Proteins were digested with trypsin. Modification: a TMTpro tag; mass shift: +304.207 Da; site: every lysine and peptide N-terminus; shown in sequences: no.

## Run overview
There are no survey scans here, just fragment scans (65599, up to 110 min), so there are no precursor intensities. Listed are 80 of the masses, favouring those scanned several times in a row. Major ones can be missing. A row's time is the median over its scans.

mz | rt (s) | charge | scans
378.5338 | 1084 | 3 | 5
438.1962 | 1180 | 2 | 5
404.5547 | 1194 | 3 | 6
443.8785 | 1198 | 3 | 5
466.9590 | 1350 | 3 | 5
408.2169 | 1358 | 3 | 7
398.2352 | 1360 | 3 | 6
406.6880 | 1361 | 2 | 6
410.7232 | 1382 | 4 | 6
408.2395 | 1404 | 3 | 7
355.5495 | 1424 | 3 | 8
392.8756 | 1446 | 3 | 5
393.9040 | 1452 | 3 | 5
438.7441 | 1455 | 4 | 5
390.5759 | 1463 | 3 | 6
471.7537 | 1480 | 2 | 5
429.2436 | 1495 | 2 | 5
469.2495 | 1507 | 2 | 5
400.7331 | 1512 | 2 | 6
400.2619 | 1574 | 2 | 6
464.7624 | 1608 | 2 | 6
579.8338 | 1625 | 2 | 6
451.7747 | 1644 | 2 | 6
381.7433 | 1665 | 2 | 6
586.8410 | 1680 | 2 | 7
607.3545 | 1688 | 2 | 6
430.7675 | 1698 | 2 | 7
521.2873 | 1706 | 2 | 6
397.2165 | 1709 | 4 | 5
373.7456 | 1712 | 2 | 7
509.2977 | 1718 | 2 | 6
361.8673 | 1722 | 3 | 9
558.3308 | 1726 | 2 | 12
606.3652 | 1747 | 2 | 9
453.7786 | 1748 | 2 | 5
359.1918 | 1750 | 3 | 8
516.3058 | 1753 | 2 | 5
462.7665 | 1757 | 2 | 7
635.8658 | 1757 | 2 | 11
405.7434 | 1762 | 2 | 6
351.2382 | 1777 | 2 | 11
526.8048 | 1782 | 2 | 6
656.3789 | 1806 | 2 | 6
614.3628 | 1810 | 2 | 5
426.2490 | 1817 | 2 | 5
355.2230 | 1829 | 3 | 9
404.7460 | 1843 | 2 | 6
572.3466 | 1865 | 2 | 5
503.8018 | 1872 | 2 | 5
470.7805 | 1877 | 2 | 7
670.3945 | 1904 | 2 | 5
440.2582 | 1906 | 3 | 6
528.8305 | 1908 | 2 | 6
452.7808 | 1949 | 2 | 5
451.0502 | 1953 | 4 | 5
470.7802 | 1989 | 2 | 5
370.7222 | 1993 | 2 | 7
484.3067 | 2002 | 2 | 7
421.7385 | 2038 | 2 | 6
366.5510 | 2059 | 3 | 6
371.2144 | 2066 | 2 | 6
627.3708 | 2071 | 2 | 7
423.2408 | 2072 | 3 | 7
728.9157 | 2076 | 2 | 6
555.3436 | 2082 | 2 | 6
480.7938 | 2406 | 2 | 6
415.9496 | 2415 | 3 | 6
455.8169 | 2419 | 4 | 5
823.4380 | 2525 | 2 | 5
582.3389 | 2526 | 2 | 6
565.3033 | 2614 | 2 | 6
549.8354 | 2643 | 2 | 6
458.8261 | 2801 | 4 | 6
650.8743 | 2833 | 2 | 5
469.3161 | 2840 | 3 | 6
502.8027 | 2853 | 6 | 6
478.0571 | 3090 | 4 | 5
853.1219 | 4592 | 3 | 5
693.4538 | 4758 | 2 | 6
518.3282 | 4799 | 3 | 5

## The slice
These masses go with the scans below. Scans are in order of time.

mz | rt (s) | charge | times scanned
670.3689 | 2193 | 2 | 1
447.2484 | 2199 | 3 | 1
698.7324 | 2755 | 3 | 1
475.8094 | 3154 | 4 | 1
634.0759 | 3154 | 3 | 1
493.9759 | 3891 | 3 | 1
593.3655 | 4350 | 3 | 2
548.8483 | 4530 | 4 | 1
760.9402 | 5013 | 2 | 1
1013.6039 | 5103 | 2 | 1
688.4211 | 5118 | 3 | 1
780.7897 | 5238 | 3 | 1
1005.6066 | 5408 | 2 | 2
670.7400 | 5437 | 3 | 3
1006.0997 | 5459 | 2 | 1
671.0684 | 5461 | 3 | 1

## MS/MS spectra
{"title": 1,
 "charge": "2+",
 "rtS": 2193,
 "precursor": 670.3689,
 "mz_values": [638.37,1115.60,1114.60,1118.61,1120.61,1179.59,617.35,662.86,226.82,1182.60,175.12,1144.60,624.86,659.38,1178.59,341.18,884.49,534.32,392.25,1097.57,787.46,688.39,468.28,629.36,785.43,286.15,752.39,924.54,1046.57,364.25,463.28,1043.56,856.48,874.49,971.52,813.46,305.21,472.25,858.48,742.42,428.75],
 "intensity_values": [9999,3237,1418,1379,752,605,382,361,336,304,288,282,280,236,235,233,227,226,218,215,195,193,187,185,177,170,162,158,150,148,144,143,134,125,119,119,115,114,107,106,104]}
Best match: SAAM[Oxidation]AVSVQR
Confidence: probable
Other possibilities: none in contention
Assignments:
mz,ion
175.12,y1
286.15,y2-NH3
305.21,cleaved tag
364.25,a1
392.25,b1
463.28,b2
472.25,y4-NH3
534.32,b3
638.37,parent-CH4SO²⁺
659.38,y6
688.39,b5-CH4SO
742.42,y7-CH4SO
752.39,b5
787.46,b6-CH4SO
813.46,y8-CH4SO
874.49,b7-CH4SO
884.49,y9-CH4SO

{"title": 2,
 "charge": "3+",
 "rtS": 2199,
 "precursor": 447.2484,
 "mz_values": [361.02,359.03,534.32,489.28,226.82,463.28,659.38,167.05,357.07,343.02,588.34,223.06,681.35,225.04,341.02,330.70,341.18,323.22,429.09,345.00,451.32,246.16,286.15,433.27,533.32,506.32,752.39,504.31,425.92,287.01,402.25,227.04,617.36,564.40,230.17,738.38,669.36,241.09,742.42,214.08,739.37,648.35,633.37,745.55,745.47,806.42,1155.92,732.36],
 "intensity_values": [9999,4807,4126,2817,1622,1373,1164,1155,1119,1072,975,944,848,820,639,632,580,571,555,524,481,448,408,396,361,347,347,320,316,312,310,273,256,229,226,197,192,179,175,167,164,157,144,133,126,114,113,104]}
Same neutral mass as scan 1, at another charge and at about the same time. Shared peaks include that scan's b2, b3, b5 and y6.
Best match: SAAM[Oxidation]AVSVQR
Confidence: confident
Other possibilities: none in contention
Assignments:
mz,ion
286.15,y2-NH3
402.25,y3
425.92,parent-CH4SO³⁺
463.28,b2
489.28,y4
506.32,a3
534.32,b3
588.34,y5
617.36,b4-CH4SO
659.38,y6
681.35,b4
742.42,y7-CH4SO
752.39,b5
806.42,y7

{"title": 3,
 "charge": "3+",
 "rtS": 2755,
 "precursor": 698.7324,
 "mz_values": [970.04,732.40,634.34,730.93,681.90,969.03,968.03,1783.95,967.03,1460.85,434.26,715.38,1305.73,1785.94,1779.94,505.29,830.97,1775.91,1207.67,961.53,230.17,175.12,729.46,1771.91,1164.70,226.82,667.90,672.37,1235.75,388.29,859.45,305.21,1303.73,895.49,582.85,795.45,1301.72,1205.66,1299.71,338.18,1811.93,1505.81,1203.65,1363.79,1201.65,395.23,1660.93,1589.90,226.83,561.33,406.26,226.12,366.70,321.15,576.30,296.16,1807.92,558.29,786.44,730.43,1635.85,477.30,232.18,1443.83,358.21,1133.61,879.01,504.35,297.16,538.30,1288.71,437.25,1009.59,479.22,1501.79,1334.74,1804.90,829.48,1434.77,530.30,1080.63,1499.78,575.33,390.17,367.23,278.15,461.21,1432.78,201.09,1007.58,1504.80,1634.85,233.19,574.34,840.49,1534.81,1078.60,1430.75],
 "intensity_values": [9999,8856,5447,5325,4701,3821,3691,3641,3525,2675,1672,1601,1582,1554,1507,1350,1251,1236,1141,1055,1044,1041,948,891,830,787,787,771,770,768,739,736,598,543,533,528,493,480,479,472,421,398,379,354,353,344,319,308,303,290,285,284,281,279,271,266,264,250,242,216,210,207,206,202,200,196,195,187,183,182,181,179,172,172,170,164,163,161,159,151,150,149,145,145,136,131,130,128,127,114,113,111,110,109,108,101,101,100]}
Best match: EAEPQAKPPTVYR
Confidence: confident
Other possibilities: none in contention
Assignments:
mz,ion
175.12,y1
201.09,int(AE)
226.12,int(PQ)
278.15,int(PPT-H2O)
296.16,int(PPT)
297.16,int(PQA)
305.21,cleaved tag
321.15,y2-NH3
338.18,y2
366.70,y6²⁺
395.23,int(PPTV)
406.26,a1
434.26,b1
437.25,y3
477.30,a2
504.35,int(AK)
505.29,b2
538.30,y4
558.29,int(PPTVY)
582.85,y7²⁺
634.34,b3
681.90,b7²⁺
715.38,y6-NH3
729.46,int(PQAK)
730.93,y10²⁺
732.40,y6
786.44,y11-H2O²⁺
795.45,y11²⁺
829.48,b10²⁺
830.97,y12²⁺
859.45,b5
879.01,b11²⁺
1164.70,y7
1363.79,y9
1443.83,y10-NH3
1460.85,y10
1589.90,y11
1660.93,y12

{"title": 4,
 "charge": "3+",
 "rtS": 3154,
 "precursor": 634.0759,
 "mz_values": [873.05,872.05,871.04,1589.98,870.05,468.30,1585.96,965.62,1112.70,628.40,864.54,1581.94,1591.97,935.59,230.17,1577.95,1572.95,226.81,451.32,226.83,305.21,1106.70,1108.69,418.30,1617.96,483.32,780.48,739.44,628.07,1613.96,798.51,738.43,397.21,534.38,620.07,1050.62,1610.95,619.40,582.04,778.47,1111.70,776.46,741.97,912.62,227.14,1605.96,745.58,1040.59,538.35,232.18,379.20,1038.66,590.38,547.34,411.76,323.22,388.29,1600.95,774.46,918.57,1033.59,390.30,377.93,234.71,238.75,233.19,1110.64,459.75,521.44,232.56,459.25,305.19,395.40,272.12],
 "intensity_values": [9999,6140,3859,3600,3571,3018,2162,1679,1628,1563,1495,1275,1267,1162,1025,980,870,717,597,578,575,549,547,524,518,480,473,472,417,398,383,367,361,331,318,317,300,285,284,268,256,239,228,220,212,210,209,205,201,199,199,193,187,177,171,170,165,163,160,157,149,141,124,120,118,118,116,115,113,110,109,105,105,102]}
Best match: LKDLTNKR
Confidence: confident
Other possibilities: none in contention
Assignments:
mz,ion
305.21,cleaved tag
390.30,a1
411.76,y4²⁺
418.30,b1
468.30,y5²⁺
483.32,b3²⁺
590.38,b5²⁺
628.07,parent-H2O³⁺
628.40,parent-NH3³⁺
741.97,y7²⁺
918.57,y5-NH3
935.59,y5
965.62,b3
1033.59,y6-NH3
1050.62,y6

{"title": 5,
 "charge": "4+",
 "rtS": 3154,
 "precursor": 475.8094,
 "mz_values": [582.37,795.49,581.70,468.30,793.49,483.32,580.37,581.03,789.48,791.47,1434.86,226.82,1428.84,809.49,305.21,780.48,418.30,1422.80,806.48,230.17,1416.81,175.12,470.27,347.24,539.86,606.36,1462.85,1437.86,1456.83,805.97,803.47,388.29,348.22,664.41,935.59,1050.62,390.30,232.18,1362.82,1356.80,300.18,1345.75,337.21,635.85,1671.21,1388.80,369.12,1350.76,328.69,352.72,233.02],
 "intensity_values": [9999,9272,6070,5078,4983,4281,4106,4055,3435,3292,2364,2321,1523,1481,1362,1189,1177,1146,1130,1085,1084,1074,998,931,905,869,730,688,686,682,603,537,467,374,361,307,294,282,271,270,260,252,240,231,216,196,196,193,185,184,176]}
Same neutral mass as scan 4, in a different charge state and at about the same time. Recurring here: that scan's b1, b3²⁺, y5, y5²⁺ and y6.
Best match: LKDLTNKR
Confidence: confident
Other possibilities: none in contention
Assignments:
mz,ion
175.12,y1
305.21,cleaved tag
352.72,y3-NH3²⁺
390.30,a1
418.30,b1
468.30,y5²⁺
483.32,b3²⁺
539.86,b4²⁺
935.59,y5
1050.62,y6

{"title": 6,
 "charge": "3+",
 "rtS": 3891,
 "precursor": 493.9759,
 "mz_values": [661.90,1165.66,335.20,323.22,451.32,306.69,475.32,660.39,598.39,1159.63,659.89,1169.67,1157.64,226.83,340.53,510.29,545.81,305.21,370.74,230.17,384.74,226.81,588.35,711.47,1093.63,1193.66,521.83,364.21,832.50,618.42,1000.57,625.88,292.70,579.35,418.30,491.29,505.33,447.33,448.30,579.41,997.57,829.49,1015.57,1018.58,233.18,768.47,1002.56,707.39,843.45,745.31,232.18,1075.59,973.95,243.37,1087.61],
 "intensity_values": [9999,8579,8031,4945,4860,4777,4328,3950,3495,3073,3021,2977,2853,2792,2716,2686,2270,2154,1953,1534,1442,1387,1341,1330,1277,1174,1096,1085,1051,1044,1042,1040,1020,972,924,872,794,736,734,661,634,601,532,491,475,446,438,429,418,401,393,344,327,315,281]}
Best match: unassigned

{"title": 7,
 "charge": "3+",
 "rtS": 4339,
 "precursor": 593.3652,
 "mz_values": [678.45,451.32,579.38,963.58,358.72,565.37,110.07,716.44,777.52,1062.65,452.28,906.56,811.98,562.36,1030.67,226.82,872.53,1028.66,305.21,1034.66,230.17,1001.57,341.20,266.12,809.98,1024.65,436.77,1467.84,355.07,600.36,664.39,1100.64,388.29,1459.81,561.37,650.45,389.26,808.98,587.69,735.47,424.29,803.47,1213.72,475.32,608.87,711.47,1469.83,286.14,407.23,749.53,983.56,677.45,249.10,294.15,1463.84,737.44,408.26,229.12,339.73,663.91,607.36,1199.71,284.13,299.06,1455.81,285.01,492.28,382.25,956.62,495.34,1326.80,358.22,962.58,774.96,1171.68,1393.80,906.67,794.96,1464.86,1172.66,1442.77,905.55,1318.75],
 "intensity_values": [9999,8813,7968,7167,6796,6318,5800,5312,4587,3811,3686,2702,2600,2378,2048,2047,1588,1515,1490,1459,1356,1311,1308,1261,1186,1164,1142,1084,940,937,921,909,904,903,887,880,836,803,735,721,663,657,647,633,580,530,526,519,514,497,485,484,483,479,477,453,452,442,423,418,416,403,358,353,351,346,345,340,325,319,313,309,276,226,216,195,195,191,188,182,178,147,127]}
Best match: FLLVEGVHQK
Confidence: confident
Other possibilities: none in contention
Assignments:
mz,ion
110.07,immonium H
229.12,int(VE)
266.12,int(HQ)
286.14,int(VEG)
294.15,int(GVH)
305.21,cleaved tag
358.72,y3²⁺
424.29,a1
436.77,y5²⁺
451.32,y1
452.28,b1
492.28,y6-H2O²⁺
561.37,y2-H2O
562.36,y2-NH3
565.37,b2
579.38,y2
587.69,parent-NH3³⁺
600.36,b8²⁺
607.36,y8²⁺
650.45,a3
663.91,y9²⁺
664.39,b9²⁺
678.45,b3
716.44,y3
749.53,a4
777.52,b4
872.53,y5
906.56,b5
963.58,b6
983.56,y6-H2O
1001.57,y6
1034.66,a7
1062.65,b7
1100.64,y7
1199.71,b8
1213.72,y8
1326.80,y9

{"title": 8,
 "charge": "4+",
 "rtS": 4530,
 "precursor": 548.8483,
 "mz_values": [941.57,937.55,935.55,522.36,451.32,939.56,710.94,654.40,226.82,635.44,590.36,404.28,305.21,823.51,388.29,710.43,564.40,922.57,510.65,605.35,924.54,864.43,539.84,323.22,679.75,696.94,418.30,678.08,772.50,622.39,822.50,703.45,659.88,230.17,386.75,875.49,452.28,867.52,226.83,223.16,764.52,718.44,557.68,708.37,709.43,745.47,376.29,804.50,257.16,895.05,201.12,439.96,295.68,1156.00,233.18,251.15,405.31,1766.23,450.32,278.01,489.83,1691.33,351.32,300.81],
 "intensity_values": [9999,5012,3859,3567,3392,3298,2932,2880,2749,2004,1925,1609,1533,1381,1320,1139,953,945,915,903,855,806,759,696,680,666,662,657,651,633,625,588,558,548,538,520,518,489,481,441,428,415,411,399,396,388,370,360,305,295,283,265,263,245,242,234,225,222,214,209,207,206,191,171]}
Best match: VWIGDKLHLAK
Confidence: confident
Other possibilities: none in contention
Assignments:
mz,ion
305.21,cleaved tag
376.29,a1
386.75,y4²⁺
404.28,b1
439.96,y6³⁺
451.32,y1
522.36,y2
557.68,b9³⁺
590.36,b2
605.35,int(GDK)
635.44,y3
654.40,b6²⁺
703.45,b3
710.94,b7²⁺
718.44,int(IGDK)
745.47,y8²⁺
772.50,y4
875.49,b5
895.05,y10²⁺

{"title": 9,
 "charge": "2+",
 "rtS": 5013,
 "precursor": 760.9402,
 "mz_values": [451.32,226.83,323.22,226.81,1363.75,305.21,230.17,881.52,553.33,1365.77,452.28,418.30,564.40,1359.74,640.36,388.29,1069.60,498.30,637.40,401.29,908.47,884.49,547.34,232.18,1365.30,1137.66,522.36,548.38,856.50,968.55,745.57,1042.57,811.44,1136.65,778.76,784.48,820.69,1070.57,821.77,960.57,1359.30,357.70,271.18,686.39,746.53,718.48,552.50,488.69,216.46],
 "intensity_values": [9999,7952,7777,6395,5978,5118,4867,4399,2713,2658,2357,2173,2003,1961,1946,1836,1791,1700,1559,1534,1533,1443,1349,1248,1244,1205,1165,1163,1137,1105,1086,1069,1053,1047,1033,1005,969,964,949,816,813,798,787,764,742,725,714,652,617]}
Best match: FTSPFWK
Confidence: confident
Other possibilities: none in contention
Assignments:
mz,ion
305.21,cleaved tag
451.32,y1
452.28,b1
553.33,b2
637.40,y2
640.36,b3
784.48,y3
881.52,y4
884.49,b5
968.55,y5
1042.57,a6
1069.60,y6
1070.57,b6

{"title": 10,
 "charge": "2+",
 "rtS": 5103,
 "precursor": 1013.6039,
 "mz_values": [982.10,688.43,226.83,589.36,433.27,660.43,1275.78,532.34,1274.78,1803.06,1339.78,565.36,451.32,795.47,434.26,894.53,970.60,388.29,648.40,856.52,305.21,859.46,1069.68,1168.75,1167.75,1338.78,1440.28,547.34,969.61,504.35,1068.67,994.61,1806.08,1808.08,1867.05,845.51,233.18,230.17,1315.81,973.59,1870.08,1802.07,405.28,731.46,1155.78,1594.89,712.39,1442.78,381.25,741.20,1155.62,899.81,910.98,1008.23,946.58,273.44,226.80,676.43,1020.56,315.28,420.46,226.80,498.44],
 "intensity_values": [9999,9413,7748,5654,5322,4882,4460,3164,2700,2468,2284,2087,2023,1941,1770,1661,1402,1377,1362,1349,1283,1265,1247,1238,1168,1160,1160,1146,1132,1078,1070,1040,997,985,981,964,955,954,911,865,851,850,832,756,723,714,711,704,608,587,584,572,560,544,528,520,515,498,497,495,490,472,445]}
Best match: QVGVPALVVFM[Oxidation]NK
Confidence: confident
Other possibilities: none in contention
Assignments:
mz,ion
305.21,cleaved tag
381.25,int(VPAL)
405.28,a1
433.27,b1
451.32,y1
504.35,a2
532.34,b2
565.36,y2
589.36,b3
648.40,y3-CH4SO
660.43,a4
688.43,b4
712.39,y3
795.47,y4-CH4SO
856.52,b6
859.46,y4
894.53,y5-CH4SO
969.61,b7
1068.67,b8
1069.68,b8 13C
1167.75,b9
1168.75,b9 13C
1274.78,y9-CH4SO
1338.78,y9

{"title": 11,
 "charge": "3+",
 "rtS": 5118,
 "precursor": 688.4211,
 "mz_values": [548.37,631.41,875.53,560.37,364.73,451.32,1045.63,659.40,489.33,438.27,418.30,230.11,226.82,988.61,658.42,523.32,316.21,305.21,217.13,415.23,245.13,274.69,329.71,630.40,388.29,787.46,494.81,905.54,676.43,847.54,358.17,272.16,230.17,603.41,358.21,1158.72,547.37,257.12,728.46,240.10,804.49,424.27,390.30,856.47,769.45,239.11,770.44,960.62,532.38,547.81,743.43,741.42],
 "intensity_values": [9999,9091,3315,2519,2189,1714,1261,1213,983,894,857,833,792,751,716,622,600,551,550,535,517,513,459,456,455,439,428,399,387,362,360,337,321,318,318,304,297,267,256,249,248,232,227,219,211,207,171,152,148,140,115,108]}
Best match: LAAAPFLGLTQQPK
Confidence: confident
Other possibilities: none in contention
Assignments:
mz,ion
217.13,int(PF-CO)
230.11,int(TQ)
245.13,int(PF)
257.12,int(QQ)
272.16,int(GLT)
274.69,y2²⁺
305.21,cleaved tag
358.17,int(TQQ)
358.21,int(PFL)
390.30,a1
415.23,int(PFLG)
418.30,b1
451.32,y1
489.33,b2
532.38,a3
548.37,y2
560.37,b3
603.41,a4
631.41,b4
658.42,y3-H2O
659.40,y3-NH3
676.43,y3
728.46,b5
787.46,y4-NH3
804.49,y4
847.54,a6
875.53,b6
905.54,y5
960.62,a7
988.61,b7
1045.63,b8
1158.72,b9

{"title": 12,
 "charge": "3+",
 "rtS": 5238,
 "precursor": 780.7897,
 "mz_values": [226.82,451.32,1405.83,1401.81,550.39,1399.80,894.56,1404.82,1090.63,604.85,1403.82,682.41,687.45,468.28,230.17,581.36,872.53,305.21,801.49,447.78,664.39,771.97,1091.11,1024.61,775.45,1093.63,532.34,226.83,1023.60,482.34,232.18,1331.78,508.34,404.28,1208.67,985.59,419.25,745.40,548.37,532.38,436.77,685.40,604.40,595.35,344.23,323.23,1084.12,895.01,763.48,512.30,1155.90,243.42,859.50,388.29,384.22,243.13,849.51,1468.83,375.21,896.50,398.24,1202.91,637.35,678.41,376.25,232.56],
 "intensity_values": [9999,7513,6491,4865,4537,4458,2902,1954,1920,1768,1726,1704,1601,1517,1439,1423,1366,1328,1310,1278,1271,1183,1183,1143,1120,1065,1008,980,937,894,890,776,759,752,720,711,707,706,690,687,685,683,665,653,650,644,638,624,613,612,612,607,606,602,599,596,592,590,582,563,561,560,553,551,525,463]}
Best match: YLTVIEQGFLANHVK
Confidence: confident
Other possibilities: none in contention
Assignments:
mz,ion
305.21,cleaved tag
344.23,y3²⁺
436.77,y5²⁺
451.32,y1
468.28,b1
550.39,y2
581.36,b2
595.35,y8²⁺
664.39,b3-H2O
682.41,b3
687.45,y3
801.49,y4
872.53,y5
894.56,b5
985.59,y6
1023.60,b6
1024.61,b6 13C
1208.67,b8
1468.83,b10

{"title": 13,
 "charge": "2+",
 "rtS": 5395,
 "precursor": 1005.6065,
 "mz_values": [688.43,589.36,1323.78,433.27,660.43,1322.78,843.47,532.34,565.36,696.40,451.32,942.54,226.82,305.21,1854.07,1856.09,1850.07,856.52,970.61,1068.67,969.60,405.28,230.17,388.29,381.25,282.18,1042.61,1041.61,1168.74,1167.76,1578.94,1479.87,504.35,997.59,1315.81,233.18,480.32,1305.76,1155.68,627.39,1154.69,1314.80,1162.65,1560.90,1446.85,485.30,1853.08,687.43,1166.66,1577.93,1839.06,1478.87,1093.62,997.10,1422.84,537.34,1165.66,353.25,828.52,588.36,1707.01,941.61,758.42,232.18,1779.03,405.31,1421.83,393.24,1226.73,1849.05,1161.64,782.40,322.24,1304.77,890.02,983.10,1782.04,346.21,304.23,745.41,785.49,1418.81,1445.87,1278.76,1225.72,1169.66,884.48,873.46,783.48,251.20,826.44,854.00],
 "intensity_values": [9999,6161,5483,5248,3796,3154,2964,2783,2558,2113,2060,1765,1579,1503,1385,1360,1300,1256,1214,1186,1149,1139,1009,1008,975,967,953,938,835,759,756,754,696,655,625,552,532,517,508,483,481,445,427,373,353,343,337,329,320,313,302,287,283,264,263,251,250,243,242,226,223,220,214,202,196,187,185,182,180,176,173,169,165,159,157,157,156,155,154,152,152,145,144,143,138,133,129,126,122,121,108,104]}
Against scan 10, this peptide measures about 15.99 Da lighter. Recurring here: scan 10's b2, b3, b4, b6, b7, b8, y1 and y2. Moved by the same mass: scan 10's y3 to 696.40, y4 to 843.47, y9 to 1322.78.
Best match: QVGVPALVVFMNK
Confidence: confident
Other possibilities: none in contention
Assignments:
mz,ion
282.18,int(PAL)
305.21,cleaved tag
346.21,int(VVF)
381.25,int(VPAL)
405.28,a1
433.27,b1
451.32,y1
480.32,int(PALVV)
504.35,a2
532.34,b2
565.36,y2
589.36,b3
627.39,int(PALVVF)
660.43,a4
688.43,b4
696.40,y3
785.49,b5
826.44,y4-NH3
828.52,a6
843.47,y4
856.52,b6
941.61,a7
942.54,y5
969.60,b7
970.61,b7 13C
997.10,parent-NH3²⁺
1041.61,y6
1042.61,y6 13C
1068.67,b8
1154.69,y7
1155.68,y7 13C
1225.72,y8
1305.76,y9-NH3
1314.80,b10
1315.81,b10 13C
1322.78,y9
1478.87,y11
1577.93,y12

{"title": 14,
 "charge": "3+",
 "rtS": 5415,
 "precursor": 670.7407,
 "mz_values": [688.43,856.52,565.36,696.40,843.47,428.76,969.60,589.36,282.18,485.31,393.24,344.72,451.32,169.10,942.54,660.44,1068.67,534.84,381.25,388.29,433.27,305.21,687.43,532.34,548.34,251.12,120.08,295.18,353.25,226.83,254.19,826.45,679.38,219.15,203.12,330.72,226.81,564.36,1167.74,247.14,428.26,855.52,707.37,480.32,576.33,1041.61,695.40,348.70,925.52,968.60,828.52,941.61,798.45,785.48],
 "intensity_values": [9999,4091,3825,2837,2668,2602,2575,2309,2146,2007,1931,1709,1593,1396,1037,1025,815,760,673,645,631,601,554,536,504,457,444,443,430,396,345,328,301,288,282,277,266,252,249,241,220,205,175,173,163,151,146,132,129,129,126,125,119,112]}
Same neutral mass as scan 13, in a different charge state and at about the same time. The peaks in common include that scan's b7, b8, y1, y2, y3, y4, y5 and y6.
Best match: QVGVPALVVFMNK
Confidence: confident
Other possibilities: none in contention
Assignments:
mz,ion
120.08,immonium F
169.10,int(PA)
219.15,int(VF-CO)
247.14,int(VF)
282.18,int(PAL)
305.21,cleaved tag
348.70,y3²⁺
381.25,int(VPAL)
433.27,b1
451.32,y1
480.32,int(PALVV)
532.34,b2
548.34,y2-NH3
565.36,y2
589.36,b3
660.44,a4
679.38,y3-NH3
688.43,b4
696.40,y3
785.48,b5
826.45,y4-NH3
828.52,a6
843.47,y4
856.52,b6
925.52,y5-NH3
941.61,a7
942.54,y5
969.60,b7
1041.61,y6
1068.67,b8
1167.74,b9

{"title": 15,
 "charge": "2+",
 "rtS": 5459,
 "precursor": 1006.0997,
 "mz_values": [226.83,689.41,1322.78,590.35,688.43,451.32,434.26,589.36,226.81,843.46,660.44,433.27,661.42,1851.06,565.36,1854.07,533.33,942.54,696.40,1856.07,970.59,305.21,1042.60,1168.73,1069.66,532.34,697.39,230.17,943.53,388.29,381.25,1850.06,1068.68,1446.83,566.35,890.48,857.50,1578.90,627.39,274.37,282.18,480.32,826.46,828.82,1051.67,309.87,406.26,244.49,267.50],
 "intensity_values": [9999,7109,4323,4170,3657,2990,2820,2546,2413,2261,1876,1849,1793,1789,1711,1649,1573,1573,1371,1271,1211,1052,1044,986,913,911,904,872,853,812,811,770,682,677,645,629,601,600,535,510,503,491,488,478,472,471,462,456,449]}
Relative to scan 14, this peptide measures about 0.98 Da heavier. Shared peaks include scan 14's y1, y2, y3, y4 and y5. Moved by the same mass: that scan's b1 to 434.26, b2 to 533.33, b3 to 590.35, b4 to 689.41, b6 to 857.50.
Best match: Q[Deamidated]VGVPALVVFMNK
Confidence: probable
Other possibilities: none in contention
Assignments:
mz,ion
282.18,int(PAL)
305.21,cleaved tag
381.25,int(VPAL)
406.26,a1
434.26,b1
451.32,y1
480.32,int(PALVV)
533.33,b2
565.36,y2
590.35,b3
627.39,int(PALVVF)
661.42,a4
689.41,b4
696.40,y3
843.46,y4
857.50,b6
942.54,y5
970.59,b7
1069.66,b8
1168.73,b9
1322.78,y9
1446.83,b11

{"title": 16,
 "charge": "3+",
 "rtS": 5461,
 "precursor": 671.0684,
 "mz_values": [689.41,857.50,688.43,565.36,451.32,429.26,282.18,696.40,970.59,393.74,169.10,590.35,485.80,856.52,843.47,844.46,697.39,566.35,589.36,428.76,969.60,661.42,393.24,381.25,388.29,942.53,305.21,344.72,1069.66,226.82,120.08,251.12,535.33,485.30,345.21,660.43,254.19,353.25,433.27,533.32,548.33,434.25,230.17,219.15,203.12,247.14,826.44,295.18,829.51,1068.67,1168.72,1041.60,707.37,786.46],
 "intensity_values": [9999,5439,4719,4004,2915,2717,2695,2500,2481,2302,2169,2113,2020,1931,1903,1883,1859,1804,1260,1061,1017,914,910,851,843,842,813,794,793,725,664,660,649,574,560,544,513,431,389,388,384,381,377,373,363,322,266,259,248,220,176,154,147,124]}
The same neutral mass as scan 15, at another charge and at about the same time. The peaks in common include that scan's b7, b8, b9, y1, y2, y3, y4 and y5.
Best match: Q[Deamidated]VGVPALVVFMNK
Confidence: confident
Other possibilities: none in contention
Assignments:
mz,ion
120.08,immonium F
169.10,int(PA)
219.15,int(VF-CO)
247.14,int(VF)
282.18,int(PAL)
305.21,cleaved tag
381.25,int(VPAL)
434.25,b1
451.32,y1
533.32,b2
548.33,y2-NH3
565.36,y2
590.35,b3
661.42,a4
689.41,b4
696.40,y3
786.46,b5
826.44,y4-NH3
829.51,a6
843.47,y4
857.50,b6
942.53,y5
970.59,b7
1041.60,y6
1069.66,b8
1168.72,b9

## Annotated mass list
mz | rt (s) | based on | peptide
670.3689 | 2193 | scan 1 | SAAM[Oxidation]AVSVQR
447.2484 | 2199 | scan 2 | SAAM[Oxidation]AVSVQR
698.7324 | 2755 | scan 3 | EAEPQAKPPTVYR
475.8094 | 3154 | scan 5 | LKDLTNKR
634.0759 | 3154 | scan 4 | LKDLTNKR
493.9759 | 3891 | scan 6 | no label
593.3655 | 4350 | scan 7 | FLLVEGVHQK
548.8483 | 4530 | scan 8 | VWIGDKLHLAK
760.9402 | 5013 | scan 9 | FTSPFWK
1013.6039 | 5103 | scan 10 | QVGVPALVVFM[Oxidation]NK
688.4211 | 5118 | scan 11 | LAAAPFLGLTQQPK
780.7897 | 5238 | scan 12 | YLTVIEQGFLANHVK
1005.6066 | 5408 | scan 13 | QVGVPALVVFMNK
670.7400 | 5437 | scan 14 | QVGVPALVVFMNK
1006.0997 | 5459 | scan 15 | Q[Deamidated]VGVPALVVFMNK
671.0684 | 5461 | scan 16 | Q[Deamidated]VGVPALVVFMNK